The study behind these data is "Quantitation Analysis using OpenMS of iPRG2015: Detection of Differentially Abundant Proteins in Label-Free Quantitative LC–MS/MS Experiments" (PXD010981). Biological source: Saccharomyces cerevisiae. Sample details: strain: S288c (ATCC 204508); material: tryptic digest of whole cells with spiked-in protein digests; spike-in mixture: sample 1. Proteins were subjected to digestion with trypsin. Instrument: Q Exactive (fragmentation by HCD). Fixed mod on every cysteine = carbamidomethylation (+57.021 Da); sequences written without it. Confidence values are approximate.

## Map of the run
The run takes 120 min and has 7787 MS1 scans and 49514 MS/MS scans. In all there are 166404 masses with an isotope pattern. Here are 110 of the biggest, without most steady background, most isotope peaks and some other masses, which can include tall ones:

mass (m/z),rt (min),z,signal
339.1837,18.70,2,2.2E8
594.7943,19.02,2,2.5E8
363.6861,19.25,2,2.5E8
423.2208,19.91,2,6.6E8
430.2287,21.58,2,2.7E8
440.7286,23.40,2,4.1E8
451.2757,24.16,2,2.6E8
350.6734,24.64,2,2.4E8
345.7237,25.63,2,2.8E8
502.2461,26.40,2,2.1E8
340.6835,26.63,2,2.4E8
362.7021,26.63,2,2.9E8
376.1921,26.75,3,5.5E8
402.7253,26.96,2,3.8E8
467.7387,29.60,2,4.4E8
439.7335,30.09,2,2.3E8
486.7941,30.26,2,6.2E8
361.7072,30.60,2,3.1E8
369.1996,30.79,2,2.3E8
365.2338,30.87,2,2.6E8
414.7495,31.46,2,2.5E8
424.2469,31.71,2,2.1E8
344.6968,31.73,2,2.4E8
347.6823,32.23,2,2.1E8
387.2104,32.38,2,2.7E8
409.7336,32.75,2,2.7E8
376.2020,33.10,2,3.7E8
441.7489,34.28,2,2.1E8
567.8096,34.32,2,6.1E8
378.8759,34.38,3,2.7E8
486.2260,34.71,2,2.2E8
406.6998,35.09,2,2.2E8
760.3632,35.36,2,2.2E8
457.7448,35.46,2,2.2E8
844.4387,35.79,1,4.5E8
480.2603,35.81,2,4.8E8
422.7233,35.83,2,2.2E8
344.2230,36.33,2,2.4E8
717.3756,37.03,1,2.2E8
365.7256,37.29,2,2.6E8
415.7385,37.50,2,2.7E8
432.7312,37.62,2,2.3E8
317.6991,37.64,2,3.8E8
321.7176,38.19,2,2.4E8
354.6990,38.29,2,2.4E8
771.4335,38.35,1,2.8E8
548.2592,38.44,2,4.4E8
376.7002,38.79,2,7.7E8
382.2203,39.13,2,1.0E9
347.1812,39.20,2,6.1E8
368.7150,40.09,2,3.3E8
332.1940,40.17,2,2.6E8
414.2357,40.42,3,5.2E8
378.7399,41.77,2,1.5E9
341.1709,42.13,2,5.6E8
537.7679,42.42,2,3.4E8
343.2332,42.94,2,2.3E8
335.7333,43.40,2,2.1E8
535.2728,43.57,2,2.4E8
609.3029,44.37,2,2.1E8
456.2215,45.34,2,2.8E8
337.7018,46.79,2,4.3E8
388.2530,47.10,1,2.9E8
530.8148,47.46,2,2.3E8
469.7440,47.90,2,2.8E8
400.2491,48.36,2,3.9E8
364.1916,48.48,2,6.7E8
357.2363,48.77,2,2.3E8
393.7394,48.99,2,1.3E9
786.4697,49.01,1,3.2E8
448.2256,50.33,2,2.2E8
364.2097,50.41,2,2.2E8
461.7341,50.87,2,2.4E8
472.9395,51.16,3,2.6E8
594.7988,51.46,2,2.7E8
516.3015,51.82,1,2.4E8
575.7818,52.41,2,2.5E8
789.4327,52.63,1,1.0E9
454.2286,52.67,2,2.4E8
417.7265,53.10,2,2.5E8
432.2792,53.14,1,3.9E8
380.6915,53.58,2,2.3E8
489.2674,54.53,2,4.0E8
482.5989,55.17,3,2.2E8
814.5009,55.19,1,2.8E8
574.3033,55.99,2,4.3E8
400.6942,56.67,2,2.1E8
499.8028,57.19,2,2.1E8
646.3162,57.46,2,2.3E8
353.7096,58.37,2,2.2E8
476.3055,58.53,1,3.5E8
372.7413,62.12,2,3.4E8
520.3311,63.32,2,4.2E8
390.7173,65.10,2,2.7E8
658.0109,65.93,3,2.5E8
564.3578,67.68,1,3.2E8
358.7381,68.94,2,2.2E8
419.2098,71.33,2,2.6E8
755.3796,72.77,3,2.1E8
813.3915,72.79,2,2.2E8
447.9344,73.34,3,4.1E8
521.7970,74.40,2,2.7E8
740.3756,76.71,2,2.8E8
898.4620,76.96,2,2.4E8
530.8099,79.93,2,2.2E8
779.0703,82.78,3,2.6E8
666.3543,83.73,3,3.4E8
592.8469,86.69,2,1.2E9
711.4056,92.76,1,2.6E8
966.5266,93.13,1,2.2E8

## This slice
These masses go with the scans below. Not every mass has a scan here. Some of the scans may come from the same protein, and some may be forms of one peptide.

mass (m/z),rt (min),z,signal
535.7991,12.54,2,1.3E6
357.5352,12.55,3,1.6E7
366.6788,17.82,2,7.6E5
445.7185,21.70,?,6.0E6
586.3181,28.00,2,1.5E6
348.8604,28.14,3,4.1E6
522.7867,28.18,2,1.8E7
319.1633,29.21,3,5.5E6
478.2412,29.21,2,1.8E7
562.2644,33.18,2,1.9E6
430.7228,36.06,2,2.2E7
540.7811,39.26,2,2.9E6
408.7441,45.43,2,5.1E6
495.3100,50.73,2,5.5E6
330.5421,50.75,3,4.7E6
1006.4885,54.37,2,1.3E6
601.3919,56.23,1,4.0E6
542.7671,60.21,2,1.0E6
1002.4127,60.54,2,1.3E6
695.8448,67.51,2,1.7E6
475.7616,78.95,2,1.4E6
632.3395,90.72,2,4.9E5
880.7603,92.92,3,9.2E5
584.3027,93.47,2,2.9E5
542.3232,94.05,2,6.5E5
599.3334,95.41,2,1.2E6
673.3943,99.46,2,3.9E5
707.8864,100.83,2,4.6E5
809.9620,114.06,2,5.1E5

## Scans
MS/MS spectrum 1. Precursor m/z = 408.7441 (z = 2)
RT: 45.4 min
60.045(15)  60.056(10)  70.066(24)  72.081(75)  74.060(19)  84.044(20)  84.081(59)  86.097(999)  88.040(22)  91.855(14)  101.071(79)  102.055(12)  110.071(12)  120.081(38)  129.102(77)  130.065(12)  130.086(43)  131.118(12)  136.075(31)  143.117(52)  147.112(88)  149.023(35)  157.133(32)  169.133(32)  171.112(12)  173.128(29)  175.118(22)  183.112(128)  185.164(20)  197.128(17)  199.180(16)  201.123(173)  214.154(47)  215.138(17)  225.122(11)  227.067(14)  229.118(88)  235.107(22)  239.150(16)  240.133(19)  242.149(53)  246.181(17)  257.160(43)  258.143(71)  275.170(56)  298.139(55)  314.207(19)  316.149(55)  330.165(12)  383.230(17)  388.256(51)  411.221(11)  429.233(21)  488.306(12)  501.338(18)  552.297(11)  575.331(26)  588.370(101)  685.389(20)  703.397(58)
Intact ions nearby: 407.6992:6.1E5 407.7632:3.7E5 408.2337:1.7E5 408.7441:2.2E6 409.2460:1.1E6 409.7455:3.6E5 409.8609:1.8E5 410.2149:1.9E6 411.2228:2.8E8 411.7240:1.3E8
Call: LDSILQK [very weak] / IDSLIQK [very weak] / LDSLLQK [very weak]
Protein: Protein MSN5 (MSN5, P52918) (or a close relative)
Interpreted peaks, taking the likeliest candidate: immonium S at 60.045, immonium Q-NH3 at 84.044, immonium K-NH3 at 84.081, immonium L/I at 86.097, immonium D at 88.040, immonium Q at 101.071, y1-H2O at 129.102, y1-NH3 at 130.086, y1 at 147.112, a2 at 201.123, internal-LQ-CO at 214.154, b2 at 229.118, internal-LQ at 242.149, y2-H2O at 257.160, y2-NH3 at 258.143, y2 at 275.170, b3-H2O at 298.139, internal-SIL at 314.207, b3 at 316.149, y3 at 388.256, b4-H2O at 411.221, b4 at 429.233, y4 at 501.338, y5 at 588.370, y6-H2O at 685.389, y6 at 703.397

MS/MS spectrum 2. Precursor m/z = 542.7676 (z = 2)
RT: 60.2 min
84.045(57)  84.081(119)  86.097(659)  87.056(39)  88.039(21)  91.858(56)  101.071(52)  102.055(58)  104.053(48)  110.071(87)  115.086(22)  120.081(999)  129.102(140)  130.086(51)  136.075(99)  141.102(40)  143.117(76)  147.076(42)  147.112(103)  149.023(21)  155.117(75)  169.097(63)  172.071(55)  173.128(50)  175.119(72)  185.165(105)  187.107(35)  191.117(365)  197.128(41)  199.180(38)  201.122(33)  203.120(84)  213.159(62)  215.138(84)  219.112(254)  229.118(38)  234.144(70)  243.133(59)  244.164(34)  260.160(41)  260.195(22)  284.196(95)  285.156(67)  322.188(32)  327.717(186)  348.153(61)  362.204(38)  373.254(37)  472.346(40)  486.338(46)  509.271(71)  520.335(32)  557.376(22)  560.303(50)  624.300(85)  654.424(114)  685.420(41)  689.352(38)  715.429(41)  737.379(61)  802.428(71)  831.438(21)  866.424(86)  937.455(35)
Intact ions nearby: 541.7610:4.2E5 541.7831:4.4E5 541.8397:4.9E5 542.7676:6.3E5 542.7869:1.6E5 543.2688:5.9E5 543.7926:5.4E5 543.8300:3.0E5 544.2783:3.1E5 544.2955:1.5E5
Call: FAEIDFQSK [very strong]
Protein: Protein MSN5 (MSN5, P52918)
Interpreted peaks: immonium E-H2O at 84.045, immonium K-NH3 at 84.081, immonium L/I at 86.097, immonium D at 88.039, immonium Q at 101.071, immonium E at 102.055, immonium F at 120.081, y1-H2O at 129.102, y1-NH3 at 130.086, y1 at 147.112, a2 at 191.117, internal-ID-CO at 201.122, internal-EI-CO at 215.138, b2 at 219.112, internal-ID at 229.118, y2 at 234.144, internal-EI at 243.133, b3 at 348.153, y3 at 362.204, y4 at 509.271, y5 at 624.300, y6 at 737.379, y7 at 866.424, y8 at 937.455

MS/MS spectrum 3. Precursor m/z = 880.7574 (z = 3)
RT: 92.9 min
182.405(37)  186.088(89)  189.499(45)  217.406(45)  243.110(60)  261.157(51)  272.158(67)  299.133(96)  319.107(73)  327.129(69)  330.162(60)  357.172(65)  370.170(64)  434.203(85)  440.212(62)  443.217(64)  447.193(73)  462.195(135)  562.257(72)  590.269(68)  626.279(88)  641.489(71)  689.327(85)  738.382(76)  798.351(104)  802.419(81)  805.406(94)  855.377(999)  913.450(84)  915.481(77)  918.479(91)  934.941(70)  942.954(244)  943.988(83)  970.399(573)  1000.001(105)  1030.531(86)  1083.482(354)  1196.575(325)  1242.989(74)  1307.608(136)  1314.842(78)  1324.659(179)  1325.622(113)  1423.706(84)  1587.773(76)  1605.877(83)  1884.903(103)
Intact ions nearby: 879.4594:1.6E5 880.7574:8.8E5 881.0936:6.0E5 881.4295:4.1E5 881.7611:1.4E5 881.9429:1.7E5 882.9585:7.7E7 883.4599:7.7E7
Call: ANGETGIIPSNYVQLIDGPEEMHR [strong]
Protein: High osmolarity signaling protein SHO1 (SHO1, P40073)
Interpreted peaks: b2 at 186.088, b3 at 243.110, internal-PSN at 299.133, y3 at 443.217, internal-PSNY at 462.195, y10-NH3(2+) at 590.269, b7-NH3 at 626.279, internal-PSNYVQ at 689.327, b8-H2O at 738.382, y6 at 798.351, y7 at 855.377, y16(2+) at 942.954, y8 at 970.399, y9 at 1083.482, y10 at 1196.575, y11-NH3 at 1307.608, y12 at 1423.706, y16 at 1884.903

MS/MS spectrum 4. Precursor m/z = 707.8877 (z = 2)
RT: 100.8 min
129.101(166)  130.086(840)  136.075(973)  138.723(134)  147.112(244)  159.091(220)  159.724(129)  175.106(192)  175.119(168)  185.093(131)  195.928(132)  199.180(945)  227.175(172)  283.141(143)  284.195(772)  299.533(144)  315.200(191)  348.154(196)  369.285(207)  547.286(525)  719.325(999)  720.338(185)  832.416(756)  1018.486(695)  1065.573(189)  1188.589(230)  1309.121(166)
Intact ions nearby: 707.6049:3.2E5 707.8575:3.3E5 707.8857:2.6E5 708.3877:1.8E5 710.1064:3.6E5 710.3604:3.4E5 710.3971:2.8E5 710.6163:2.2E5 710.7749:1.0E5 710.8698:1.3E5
Call: LLGLWIGDGLSDR [very strong]
Protein: V-type proton ATPase catalytic subunit A (VMA1, P17255)
Interpreted peaks: immonium W at 159.091, y1 at 175.119, a2 at 199.180, b2 at 227.175, b3 at 284.195, y5 at 547.286, y7 at 719.325, y8 at 832.416, y9 at 1018.486, y11 at 1188.589

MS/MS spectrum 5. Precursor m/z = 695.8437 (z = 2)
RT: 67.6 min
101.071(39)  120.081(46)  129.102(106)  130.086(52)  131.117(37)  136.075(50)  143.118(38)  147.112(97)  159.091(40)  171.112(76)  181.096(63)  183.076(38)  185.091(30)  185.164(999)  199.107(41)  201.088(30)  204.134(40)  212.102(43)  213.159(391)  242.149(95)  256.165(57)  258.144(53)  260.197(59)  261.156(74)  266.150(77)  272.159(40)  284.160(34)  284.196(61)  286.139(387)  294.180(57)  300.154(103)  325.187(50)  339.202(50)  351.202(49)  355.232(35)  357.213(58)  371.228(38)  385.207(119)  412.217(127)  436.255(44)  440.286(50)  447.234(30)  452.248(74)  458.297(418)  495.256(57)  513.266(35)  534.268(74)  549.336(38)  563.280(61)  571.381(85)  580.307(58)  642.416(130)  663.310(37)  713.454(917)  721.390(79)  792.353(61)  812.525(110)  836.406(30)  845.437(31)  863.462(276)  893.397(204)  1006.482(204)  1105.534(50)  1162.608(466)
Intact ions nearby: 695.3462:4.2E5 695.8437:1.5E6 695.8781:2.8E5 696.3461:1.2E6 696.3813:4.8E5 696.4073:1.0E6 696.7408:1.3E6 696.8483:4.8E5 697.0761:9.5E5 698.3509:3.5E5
Call: GDLVITEESWNK [very strong]
Protein: NADPH-dependent aldehyde reductase ARI1 (ARI1, P53111)
Interpreted peaks: y1-H2O at 129.102, y1-NH3 at 130.086, y1 at 147.112, immonium W at 159.091, a3 at 258.144, y2 at 261.156, b3 at 286.139, a4 at 357.213, b4 at 385.207, y3 at 447.234, y4 at 534.268, y5 at 663.310, y6 at 792.353, y7 at 893.397, y8 at 1006.482

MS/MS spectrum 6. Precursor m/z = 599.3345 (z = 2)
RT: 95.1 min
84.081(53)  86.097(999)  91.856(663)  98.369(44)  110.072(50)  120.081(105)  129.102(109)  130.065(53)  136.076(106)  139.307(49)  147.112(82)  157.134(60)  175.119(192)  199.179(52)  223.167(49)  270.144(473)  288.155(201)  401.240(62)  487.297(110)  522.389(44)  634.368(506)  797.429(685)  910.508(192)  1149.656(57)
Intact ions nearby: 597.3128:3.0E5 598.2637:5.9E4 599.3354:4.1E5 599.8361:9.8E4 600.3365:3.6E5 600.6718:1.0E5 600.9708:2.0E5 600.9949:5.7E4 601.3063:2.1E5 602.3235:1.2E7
Call: SSLLYFLQAR [very strong]
Protein: HDA1 complex subunit 2 (HDA2, Q06629)
Interpreted peaks: immonium L/I at 86.097, immonium F at 120.081, immonium Y at 136.076, y1 at 175.119, b3-H2O at 270.144, b3 at 288.155, b4 at 401.240, y4 at 487.297, y5 at 634.368, y6 at 797.429, y7 at 910.508

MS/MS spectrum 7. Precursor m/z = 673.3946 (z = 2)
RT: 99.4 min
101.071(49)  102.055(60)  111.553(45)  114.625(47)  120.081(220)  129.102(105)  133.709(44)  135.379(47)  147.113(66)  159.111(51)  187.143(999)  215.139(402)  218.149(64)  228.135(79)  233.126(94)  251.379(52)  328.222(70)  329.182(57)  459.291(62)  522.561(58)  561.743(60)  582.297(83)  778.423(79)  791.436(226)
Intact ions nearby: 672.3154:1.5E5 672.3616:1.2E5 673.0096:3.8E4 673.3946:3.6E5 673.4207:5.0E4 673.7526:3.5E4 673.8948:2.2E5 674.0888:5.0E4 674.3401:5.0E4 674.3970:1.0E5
Call: TILNLGQFLQAK [very strong]
Protein: Autophagy-related protein 17 (ATG17, Q06410)
Interpreted peaks: immonium Q at 101.071, immonium F at 120.081, y1-H2O at 129.102, y1 at 147.113, a2 at 187.143, b2 at 215.139, y2 at 218.149, internal-LN at 228.135, b3 at 328.222, y3-NH3 at 329.182, y4 at 459.291, y7 at 791.436

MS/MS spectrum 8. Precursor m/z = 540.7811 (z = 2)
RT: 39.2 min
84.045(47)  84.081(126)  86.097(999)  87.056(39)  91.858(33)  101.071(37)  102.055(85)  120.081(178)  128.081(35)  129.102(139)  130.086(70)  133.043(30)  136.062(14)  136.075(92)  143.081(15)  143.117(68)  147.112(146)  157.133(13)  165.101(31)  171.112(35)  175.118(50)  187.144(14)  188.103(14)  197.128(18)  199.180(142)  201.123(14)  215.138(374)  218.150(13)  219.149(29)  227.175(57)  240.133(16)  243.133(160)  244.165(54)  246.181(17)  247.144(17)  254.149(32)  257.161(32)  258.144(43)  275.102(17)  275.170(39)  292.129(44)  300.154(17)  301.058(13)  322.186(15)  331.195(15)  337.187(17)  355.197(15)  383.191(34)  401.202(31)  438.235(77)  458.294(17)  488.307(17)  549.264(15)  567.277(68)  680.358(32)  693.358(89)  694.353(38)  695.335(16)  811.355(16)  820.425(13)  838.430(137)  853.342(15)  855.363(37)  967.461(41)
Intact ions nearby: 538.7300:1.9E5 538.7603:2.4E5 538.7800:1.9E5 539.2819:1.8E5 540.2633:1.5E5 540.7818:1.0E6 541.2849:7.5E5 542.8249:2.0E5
Call: LEGTIEYQK [very strong]
Protein: 26S proteasome subunit RPT4 (RPT4, P53549)
Interpreted peaks: immonium E-H2O at 84.045, immonium K-NH3 at 84.081, immonium L/I at 86.097, immonium Q at 101.071, immonium E at 102.055, y1-H2O at 129.102, y1-NH3 at 130.086, immonium Y at 136.075, y1 at 147.112, a2 at 215.138, b2 at 243.133, y2-H2O at 257.161, y2-NH3 at 258.144, y2 at 275.170, internal-YQ at 292.129, b3 at 300.154, b4-H2O at 383.191, b4 at 401.202, y3 at 438.235, y4-H2O at 549.264, y4 at 567.277, y5 at 680.358, y7-H2O at 820.425, y7 at 838.430, y8 at 967.461

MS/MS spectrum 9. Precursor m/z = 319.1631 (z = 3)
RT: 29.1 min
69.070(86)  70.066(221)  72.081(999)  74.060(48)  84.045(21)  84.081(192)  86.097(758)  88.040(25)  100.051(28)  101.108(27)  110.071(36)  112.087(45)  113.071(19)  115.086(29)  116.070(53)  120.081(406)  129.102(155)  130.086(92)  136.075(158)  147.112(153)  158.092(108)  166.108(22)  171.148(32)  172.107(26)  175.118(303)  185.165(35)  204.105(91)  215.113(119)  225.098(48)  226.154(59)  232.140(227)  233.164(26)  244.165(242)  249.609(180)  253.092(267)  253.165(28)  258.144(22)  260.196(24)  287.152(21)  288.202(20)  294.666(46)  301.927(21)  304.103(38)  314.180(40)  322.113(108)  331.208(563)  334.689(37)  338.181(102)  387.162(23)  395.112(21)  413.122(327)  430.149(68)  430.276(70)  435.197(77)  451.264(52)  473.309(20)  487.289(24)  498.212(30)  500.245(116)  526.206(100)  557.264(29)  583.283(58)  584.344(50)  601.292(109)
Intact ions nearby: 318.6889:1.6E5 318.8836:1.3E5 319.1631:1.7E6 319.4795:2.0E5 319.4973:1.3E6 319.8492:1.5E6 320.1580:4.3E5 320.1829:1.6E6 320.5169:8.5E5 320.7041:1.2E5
Call: DHCIVVGR [very strong]
Protein: rRNA 2'-O-methyltransferase fibrillarin (NOP1, P15646)
Interpreted peaks: immonium V at 72.081, immonium L/I at 86.097, a1 at 88.040, immonium H at 110.071, immonium R-NH3 at 112.087, y1-NH3 at 158.092, y3(2+) at 166.108, y1 at 175.118, y2-NH3 at 215.113, a2 at 225.098, y2 at 232.140, b2 at 253.092, y3-NH3 at 314.180, y3 at 331.208, b3-H2O at 395.112, b3 at 413.122, y4 at 430.276, a4 at 498.212, b4 at 526.206

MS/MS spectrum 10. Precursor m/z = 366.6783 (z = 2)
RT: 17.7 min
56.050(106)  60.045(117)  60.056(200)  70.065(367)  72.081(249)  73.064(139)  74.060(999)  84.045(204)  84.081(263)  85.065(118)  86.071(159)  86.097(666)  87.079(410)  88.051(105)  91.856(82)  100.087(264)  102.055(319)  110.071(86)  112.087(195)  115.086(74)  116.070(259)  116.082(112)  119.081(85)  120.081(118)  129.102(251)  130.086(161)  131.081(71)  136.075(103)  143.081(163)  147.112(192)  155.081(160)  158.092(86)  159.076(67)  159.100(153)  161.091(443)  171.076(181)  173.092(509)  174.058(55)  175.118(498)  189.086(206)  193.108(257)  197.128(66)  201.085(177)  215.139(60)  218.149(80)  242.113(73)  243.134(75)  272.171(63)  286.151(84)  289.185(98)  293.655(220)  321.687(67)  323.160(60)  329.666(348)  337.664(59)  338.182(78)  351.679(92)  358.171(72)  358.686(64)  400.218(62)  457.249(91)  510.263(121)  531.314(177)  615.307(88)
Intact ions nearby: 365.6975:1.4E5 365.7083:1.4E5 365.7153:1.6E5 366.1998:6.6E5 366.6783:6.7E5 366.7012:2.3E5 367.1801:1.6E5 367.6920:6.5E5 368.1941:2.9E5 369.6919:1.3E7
Call: EAENAAK [strong]
Protein: Asparagine--tRNA ligase, cytoplasmic (DED81, P38707)
Interpreted peaks: immonium E-H2O at 84.045, immonium K-NH3 at 84.081, a1 at 102.055, y1-H2O at 129.102, y1-NH3 at 130.086, y1 at 147.112, a2 at 173.092, b2 at 201.085, y2 at 218.149, y3 at 289.185, precursor-NH3(2+) at 358.171

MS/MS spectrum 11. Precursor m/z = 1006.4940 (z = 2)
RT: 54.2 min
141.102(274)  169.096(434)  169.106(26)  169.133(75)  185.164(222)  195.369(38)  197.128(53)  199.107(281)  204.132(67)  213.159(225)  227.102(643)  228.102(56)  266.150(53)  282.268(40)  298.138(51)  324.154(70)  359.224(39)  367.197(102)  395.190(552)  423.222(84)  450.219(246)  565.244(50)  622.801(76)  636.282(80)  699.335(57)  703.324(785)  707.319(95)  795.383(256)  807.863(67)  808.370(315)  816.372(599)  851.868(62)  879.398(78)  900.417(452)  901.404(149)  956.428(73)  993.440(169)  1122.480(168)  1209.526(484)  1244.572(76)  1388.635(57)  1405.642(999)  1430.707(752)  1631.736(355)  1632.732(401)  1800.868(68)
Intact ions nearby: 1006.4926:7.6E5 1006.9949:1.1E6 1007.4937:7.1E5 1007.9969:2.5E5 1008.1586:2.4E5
Call: VIPAPEPVSENATAADSSEK [very strong]
Protein: tRNA (adenine(58)-N(1))-methyltransferase non-catalytic subunit TRM6 (GCD10, P41814)
Interpreted peaks: internal-PA-CO at 141.102, internal-PA at 169.096, internal-PV-CO at 169.133, a2 at 185.164, internal-PV at 197.128, internal-PE-CO at 199.107, b2 at 213.159, internal-PE at 227.102, internal-PAP at 266.150, internal-APE at 298.138, internal-PEP at 324.154, internal-PAPE at 395.190, internal-PEPV at 423.222, y4 at 450.219, y5 at 565.244, y6 at 636.282, y14(2+) at 703.324, y7 at 707.319, y16-NH3(2+) at 807.863, y8 at 808.370, y16(2+) at 816.372, y9 at 879.398, y18(2+) at 900.417, y10 at 993.440, y11 at 1122.480, y12 at 1209.526, y14 at 1405.642, b15-NH3 at 1430.707, y16 at 1631.736, y16 13C at 1632.732

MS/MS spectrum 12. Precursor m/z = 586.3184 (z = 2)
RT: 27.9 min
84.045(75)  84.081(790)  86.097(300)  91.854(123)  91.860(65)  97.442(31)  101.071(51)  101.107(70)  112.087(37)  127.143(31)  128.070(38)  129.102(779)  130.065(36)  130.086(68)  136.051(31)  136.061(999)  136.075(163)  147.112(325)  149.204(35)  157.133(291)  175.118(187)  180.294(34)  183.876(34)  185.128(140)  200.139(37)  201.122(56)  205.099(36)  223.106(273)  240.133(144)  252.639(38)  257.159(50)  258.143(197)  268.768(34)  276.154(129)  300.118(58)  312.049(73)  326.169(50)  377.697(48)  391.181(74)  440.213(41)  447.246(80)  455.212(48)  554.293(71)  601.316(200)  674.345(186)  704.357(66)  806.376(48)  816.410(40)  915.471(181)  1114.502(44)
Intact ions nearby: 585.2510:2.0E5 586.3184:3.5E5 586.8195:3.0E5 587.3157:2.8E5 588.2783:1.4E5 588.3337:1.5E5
Call: KQVTNPIDEK [very strong]
Protein: DNA-directed RNA polymerase I subunit RPA43 (RPA43, P46669)
Interpreted peaks: immonium E-H2O at 84.045, immonium K-NH3 at 84.081, immonium L/I at 86.097, immonium Q at 101.071, a1 at 101.107, y1-H2O at 129.102, y1-NH3 at 130.086, y1 at 147.112, b2-NH3 at 240.133, b2 at 257.159, y2-H2O at 258.143, y2 at 276.154, internal-PID at 326.169, y3 at 391.181, internal-NPID at 440.213, internal-PIDE at 455.212, b5-NH3 at 554.293, y5 at 601.316, y7 at 816.410, y8 at 915.471

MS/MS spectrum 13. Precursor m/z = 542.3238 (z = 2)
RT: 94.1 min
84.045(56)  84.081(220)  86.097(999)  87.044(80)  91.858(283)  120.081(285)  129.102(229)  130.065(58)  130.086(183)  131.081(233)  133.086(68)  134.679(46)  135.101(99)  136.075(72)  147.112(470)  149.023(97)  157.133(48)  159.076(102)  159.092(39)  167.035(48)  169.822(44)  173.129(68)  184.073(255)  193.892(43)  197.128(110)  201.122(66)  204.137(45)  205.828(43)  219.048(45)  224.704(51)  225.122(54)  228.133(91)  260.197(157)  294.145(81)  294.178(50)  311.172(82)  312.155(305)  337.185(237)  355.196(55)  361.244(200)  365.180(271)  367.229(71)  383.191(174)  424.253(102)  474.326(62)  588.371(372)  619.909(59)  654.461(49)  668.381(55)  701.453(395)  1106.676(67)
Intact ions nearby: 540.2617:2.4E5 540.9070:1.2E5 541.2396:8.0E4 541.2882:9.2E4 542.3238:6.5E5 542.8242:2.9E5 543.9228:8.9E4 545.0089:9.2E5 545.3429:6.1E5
Call: [-17.0265]-QLSALNITIK [very strong]
Protein: Asparagine--tRNA ligase, cytoplasmic (DED81, P38707)
Interpreted peaks: a1 at 84.045, immonium K-NH3 at 84.081, immonium L/I at 86.097, y1-H2O at 129.102, y1-NH3 at 130.086, internal-SA-CO at 131.081, y1 at 147.112, internal-SA at 159.076, internal-LS-CO at 173.129, a2 at 197.128, internal-LS at 201.122, b2 at 225.122, internal-LN at 228.133, y2 at 260.197, b3-H2O at 294.145, b3 at 312.155, a4 at 355.196, y3 at 361.244, b4-H2O at 365.180, b4 at 383.191, y4 at 474.326, y5 at 588.371, y6 at 701.453

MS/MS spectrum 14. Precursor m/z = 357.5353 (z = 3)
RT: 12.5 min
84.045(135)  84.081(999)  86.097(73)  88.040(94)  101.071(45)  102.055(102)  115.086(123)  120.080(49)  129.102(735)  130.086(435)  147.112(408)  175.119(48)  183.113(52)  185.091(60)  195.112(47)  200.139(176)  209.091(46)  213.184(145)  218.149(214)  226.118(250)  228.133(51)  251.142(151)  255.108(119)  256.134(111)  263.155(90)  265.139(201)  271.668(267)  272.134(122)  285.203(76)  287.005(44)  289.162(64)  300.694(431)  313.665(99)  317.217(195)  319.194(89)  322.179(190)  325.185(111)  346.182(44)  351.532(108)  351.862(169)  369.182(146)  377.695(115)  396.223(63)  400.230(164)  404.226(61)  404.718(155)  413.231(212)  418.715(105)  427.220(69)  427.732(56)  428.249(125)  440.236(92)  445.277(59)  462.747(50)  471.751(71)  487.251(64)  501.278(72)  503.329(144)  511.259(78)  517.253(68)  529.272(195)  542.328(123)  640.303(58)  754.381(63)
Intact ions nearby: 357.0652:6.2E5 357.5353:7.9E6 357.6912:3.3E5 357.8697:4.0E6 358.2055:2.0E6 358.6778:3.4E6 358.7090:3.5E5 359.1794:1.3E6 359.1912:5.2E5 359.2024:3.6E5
Call: DRKEPQVAK [very strong]
Protein: V-type proton ATPase catalytic subunit A (VMA1, P17255)
Interpreted peaks: immonium E-H2O at 84.045, immonium K-NH3 at 84.081, a1 at 88.040, immonium Q at 101.071, immonium E at 102.055, y1-H2O at 129.102, y1-NH3 at 130.086, y1 at 147.112, y2-H2O at 200.139, y2 at 218.149, internal-PQ at 226.118, internal-QV at 228.133, b2-NH3 at 255.108, b4-H2O(2+) at 256.134, y5-NH3(2+) at 263.155, b4(2+) at 265.139, y5(2+) at 271.668, b2 at 272.134, internal-RK at 285.203, b5(2+) at 313.665, y3 at 317.217, y8(3+) at 319.194, internal-PQV at 325.185, precursor-H2O(3+) at 351.532, precursor-NH3(3+) at 351.862, b6-NH3(2+) at 369.182, b6(2+) at 377.695, internal-PQVA at 396.223, b3 at 400.230, b7-NH3(2+) at 418.715, y4-NH3 at 428.249, y4 at 445.277, b8(2+) at 462.747, a4 at 501.278, b4-H2O at 511.259, b4 at 529.272, y5 at 542.328, b6 at 754.381

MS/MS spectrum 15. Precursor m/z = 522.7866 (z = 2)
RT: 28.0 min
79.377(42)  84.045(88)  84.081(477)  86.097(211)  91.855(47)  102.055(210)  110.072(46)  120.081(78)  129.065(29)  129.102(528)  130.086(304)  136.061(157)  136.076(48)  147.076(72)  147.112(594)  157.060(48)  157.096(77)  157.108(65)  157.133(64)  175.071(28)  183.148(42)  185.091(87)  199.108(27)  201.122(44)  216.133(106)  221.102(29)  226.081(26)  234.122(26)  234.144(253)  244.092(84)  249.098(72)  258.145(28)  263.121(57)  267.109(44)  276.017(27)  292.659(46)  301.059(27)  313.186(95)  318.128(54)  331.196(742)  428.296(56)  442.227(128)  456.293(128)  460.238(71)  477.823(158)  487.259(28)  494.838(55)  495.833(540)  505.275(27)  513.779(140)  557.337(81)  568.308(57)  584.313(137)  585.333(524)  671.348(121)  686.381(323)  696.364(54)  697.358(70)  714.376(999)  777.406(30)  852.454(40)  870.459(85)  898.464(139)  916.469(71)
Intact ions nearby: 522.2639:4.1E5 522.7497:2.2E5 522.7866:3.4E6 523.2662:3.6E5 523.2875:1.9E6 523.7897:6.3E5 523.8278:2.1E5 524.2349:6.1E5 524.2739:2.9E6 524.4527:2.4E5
Call: RISVEEPSK [very strong]
Protein: rRNA 2'-O-methyltransferase fibrillarin (NOP1, P15646)
Interpreted peaks: immonium E-H2O at 84.045, immonium K-NH3 at 84.081, immonium L/I at 86.097, immonium E at 102.055, y1-H2O at 129.102, y1-NH3 at 130.086, y1 at 147.112, internal-PS-CO at 157.096, internal-PS at 185.091, internal-IS at 201.122, y2-H2O at 216.133, y2 at 234.144, y3-H2O at 313.186, y3 at 331.196, a4 at 428.296, y4-H2O at 442.227, b4 at 456.293, y4 at 460.238, precursor-H2O(2+) at 513.779, a5 at 557.337, b5-NH3 at 568.308, b5 at 585.333, a6 at 686.381, b6-H2O at 696.364, b6 at 714.376, y8-H2O at 870.459, b8 at 898.464

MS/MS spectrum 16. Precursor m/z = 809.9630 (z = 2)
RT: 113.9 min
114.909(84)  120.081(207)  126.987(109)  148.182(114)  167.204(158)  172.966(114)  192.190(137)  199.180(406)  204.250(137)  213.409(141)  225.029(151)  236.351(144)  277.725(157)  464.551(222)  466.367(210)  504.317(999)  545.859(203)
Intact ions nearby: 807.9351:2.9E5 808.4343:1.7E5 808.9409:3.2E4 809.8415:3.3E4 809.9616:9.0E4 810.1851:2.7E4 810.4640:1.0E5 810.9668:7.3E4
Call: IIFNDLNTLAPFLK [weak]
Protein: Protein MSN5 (MSN5, P52918), if the peptide is right
Interpreted peaks: immonium F at 120.081, a2 at 199.180, y4 at 504.317

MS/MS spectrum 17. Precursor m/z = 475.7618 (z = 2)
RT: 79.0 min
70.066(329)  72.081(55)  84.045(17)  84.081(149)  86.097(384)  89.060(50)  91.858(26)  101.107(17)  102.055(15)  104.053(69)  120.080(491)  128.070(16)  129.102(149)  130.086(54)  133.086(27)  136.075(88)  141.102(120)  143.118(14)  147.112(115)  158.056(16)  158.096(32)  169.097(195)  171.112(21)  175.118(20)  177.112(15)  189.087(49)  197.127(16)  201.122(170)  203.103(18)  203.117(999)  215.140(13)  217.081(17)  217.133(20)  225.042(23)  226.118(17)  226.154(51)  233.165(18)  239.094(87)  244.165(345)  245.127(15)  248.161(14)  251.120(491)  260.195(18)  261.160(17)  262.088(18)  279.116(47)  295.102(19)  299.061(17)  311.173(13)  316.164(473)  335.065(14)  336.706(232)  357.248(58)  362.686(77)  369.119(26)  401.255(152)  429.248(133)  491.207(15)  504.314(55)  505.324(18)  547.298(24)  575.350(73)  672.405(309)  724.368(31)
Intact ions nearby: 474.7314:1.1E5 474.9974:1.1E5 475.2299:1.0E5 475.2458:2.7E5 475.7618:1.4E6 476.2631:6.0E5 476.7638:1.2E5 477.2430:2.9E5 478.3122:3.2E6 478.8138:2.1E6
Call: FMPAFLPK [very strong]
Protein: Protein MSN5 (MSN5, P52918)
Interpreted peaks: immonium P at 70.066, immonium K-NH3 at 84.081, immonium L/I at 86.097, immonium K at 101.107, immonium M at 104.053, immonium F at 120.080, y1-H2O at 129.102, y1-NH3 at 130.086, internal-PA-CO at 141.102, y1 at 147.112, internal-PA at 169.097, y2-H2O at 226.154, internal-FL-CO at 233.165, y2 at 244.165, a2 at 251.120, internal-FL at 261.160, b2 at 279.116, internal-PAF at 316.164, y6(2+) at 336.706, y3 at 357.248, internal-PAFL at 429.248, y4 at 504.314, y5 at 575.350, y6 at 672.405

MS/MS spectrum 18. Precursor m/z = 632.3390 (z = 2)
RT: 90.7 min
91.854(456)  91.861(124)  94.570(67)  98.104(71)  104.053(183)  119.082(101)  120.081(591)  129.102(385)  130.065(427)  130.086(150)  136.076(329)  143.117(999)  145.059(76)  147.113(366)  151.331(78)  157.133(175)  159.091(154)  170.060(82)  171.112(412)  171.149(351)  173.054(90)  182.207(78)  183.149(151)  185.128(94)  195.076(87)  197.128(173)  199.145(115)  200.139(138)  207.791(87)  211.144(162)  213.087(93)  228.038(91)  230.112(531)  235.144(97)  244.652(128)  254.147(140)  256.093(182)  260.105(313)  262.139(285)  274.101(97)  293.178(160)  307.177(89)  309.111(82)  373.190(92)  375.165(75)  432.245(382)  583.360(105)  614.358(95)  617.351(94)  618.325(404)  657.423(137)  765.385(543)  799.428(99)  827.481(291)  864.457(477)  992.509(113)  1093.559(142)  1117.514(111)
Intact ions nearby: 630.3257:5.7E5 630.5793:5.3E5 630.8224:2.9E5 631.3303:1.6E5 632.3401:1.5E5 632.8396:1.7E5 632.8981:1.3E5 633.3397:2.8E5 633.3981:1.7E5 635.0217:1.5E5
Call: GITQVFWGLDK [very strong]
Protein: V-type proton ATPase catalytic subunit A (VMA1, P17255)
Interpreted peaks: immonium F at 120.081, y1-H2O at 129.102, y1-NH3 at 130.086, a2 at 143.117, y1 at 147.113, immonium W at 159.091, b2 at 171.112, internal-TQ at 230.112, b3-H2O at 254.147, y2 at 262.139, y4 at 432.245, y5 at 618.325, y6 at 765.385, y7 at 864.457, y8 at 992.509, y9 at 1093.559

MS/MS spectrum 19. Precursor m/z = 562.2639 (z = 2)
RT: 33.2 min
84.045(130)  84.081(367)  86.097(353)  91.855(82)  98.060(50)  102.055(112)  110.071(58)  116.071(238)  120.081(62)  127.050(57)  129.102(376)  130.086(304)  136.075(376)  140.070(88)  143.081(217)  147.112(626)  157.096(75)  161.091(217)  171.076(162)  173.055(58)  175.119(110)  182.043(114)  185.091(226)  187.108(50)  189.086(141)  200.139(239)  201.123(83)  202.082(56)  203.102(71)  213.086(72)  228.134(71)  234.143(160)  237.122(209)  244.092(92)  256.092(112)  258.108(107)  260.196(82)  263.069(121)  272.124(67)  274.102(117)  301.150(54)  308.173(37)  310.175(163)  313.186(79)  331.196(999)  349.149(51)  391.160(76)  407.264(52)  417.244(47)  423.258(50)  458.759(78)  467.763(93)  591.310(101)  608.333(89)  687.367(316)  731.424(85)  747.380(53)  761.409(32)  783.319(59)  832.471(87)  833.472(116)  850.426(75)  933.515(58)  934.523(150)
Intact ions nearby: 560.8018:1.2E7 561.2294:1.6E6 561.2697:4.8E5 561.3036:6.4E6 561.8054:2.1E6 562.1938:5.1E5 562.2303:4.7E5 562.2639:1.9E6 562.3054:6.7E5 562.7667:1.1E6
Call: GDTYGEAVPSK [very strong]
Protein: Probable family 17 glucosidase SCW10 (SCW10, Q04951)
Interpreted peaks: immonium E-H2O at 84.045, immonium K-NH3 at 84.081, immonium E at 102.055, y1-H2O at 129.102, y1-NH3 at 130.086, immonium Y at 136.075, y1 at 147.112, b2 at 173.055, y2 at 234.143, b3-H2O at 256.092, internal-GEA at 258.108, b3 at 274.102, y3-H2O at 313.186, y3 at 331.196, y7 at 687.367, y8 at 850.426

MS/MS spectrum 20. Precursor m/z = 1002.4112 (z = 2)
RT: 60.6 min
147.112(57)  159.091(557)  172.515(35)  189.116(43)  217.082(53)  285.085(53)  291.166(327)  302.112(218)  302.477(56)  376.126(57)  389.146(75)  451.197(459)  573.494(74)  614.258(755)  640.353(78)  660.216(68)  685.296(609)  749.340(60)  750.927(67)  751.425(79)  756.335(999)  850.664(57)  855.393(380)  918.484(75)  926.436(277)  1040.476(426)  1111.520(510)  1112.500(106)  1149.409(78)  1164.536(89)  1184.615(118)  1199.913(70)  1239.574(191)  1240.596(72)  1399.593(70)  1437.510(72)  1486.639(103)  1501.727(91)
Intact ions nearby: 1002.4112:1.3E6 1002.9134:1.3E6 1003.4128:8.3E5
Call: DTWDSCQANAVAAYCGSK [very strong]
Protein: NADPH-dependent aldehyde reductase ARI1 (ARI1, P53111)
Interpreted peaks: y1 at 147.112, immonium W at 159.091, b2 at 217.082, y3 at 291.166, internal-WD at 302.112, internal-SCQ at 376.126, internal-WDS at 389.146, y4 at 451.197, y5 at 614.258, y6 at 685.296, y7 at 756.335, y8 at 855.393, y9 at 926.436, y10 at 1040.476, y11 at 1111.520, b10 at 1149.409, y12 at 1239.574, y13 at 1399.593, y14 at 1486.639

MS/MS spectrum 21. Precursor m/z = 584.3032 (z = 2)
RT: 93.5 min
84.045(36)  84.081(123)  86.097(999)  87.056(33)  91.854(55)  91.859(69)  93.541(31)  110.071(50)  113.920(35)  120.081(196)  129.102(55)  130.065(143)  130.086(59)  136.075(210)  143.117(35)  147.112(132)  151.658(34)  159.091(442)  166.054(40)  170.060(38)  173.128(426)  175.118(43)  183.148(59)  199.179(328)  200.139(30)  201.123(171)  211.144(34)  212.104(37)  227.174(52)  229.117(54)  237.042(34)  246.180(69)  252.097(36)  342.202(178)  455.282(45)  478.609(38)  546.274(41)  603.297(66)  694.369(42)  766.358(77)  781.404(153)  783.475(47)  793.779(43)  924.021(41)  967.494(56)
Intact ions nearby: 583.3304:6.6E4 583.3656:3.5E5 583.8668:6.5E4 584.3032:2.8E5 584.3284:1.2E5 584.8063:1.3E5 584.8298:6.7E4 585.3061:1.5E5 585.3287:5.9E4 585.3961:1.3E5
Call: SLWSFVSDVK [very strong]
Protein: Topoisomerase I damage affected protein 11 (TDA11, P38854)
Interpreted peaks: immonium K-NH3 at 84.081, immonium L/I at 86.097, immonium F at 120.081, y1-H2O at 129.102, y1-NH3 at 130.086, y1 at 147.112, immonium W at 159.091, a2 at 173.128, b2 at 201.123, y2 at 246.180, b5-H2O at 603.297, y6 at 694.369, y7 at 781.404, y8 at 967.494

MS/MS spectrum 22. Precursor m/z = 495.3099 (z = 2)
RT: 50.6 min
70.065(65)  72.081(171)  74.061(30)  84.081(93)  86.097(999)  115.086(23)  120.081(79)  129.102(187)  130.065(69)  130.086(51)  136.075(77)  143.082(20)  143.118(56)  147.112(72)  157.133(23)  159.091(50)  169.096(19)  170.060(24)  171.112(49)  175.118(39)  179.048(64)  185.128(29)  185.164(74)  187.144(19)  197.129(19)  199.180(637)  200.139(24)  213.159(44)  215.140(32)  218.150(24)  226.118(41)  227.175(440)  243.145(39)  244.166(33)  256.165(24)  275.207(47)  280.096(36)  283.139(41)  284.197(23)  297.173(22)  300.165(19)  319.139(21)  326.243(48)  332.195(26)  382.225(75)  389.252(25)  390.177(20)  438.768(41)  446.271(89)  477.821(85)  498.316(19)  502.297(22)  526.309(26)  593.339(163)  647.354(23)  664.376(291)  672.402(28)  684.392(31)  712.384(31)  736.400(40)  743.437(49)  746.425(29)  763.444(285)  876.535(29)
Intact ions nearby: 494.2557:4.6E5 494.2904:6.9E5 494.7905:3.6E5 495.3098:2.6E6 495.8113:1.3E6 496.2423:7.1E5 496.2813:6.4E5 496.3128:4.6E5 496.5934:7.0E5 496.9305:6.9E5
Call: LLVAFGNKK [very strong]
Protein: Ribonucleoside-diphosphate reductase small chain 1 (RNR2, P09938)
Interpreted peaks: immonium V at 72.081, immonium K-NH3 at 84.081, immonium L/I at 86.097, immonium F at 120.081, y1-H2O at 129.102, y1-NH3 at 130.086, internal-VA-CO at 143.118, y1 at 147.112, internal-VA at 171.112, internal-LV-CO at 185.164, a2 at 199.180, internal-LV at 213.159, b2 at 227.175, internal-NK at 243.145, y2 at 275.207, internal-LVA at 284.197, y5(2+) at 297.173, internal-GNK at 300.165, internal-FGN at 319.139, b3 at 326.243, y7(2+) at 382.225, y3 at 389.252, internal-AFGN at 390.177, y8(2+) at 438.768, y4 at 446.271, y5 at 593.339, y6-NH3 at 647.354, y6 at 664.376, y7-NH3 at 746.425, y7 at 763.444, y8 at 876.535

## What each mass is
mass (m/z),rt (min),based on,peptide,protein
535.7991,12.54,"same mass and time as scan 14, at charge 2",DRKEPQVAK,VMA1
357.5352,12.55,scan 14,DRKEPQVAK,VMA1
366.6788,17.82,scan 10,EAENAAK,DED81
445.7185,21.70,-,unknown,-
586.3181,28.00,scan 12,KQVTNPIDEK,RPA43
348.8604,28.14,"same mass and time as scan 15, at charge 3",RISVEEPSK,NOP1
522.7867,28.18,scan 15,RISVEEPSK,NOP1
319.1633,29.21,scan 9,DHCIVVGR,NOP1
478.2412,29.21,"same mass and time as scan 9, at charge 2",DHCIVVGR,NOP1
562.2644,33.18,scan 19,GDTYGEAVPSK,SCW10
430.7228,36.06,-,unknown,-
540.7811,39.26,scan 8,LEGTIEYQK,RPT4
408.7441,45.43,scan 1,LDSILQK (I or L uncertain),MSN5 (or a close relative)
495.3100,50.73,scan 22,LLVAFGNKK,RNR2
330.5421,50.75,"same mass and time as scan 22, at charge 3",LLVAFGNKK,RNR2
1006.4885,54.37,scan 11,VIPAPEPVSENATAADSSEK,GCD10
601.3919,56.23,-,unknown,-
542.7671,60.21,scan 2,FAEIDFQSK,MSN5
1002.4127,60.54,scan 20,DTWDSCQANAVAAYCGSK,ARI1
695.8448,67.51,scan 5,GDLVITEESWNK,ARI1
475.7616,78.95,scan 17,FMPAFLPK,MSN5
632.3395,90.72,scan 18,GITQVFWGLDK,VMA1
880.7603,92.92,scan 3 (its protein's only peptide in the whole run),ANGETGIIPSNYVQLIDGPEEMHR,SHO1 (rests on one peptide)
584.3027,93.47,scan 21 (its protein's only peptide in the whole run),SLWSFVSDVK,TDA11 (rests on one peptide)
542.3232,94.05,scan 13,[-17.0265]-QLSALNITIK,DED81
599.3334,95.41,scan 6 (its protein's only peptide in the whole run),SSLLYFLQAR,HDA2 (rests on one peptide)
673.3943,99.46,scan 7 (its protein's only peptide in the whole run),TILNLGQFLQAK,ATG17 (rests on one peptide)
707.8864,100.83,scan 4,LLGLWIGDGLSDR,VMA1
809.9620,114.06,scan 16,IIFNDLNTLAPFLK (uncertain),"MSN5, if the peptide is right"

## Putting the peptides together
- Scans 1, 2 and 17: 3 peptides of Protein MSN5 (MSN5, P52918). These scans cover residues 431-439, 535-541 and 938-945 of its 1224 residues. 1 of the peptides could also come from a close relative. Scan 16 may belong here too.
- Scans 4, 14 and 18: 3 peptides of V-type proton ATPase catalytic subunit A (VMA1, P17255). These scans cover residues 494-506, 537-545 and 888-898 of its 1071 residues.
- Scans 5 and 20: 2 peptides of NADPH-dependent aldehyde reductase ARI1 (ARI1, P53111). These scans cover residues 144-173 of its 347 residues.
- Scans 9 and 15: 2 peptides of rRNA 2'-O-methyltransferase fibrillarin (NOP1, P15646). These scans cover residues 122-130 and 312-319 of its 327 residues.
- Scans 10 and 13: 2 peptides of Asparagine--tRNA ligase, cytoplasmic (DED81, P38707). These scans cover residues 92-108 of its 554 residues.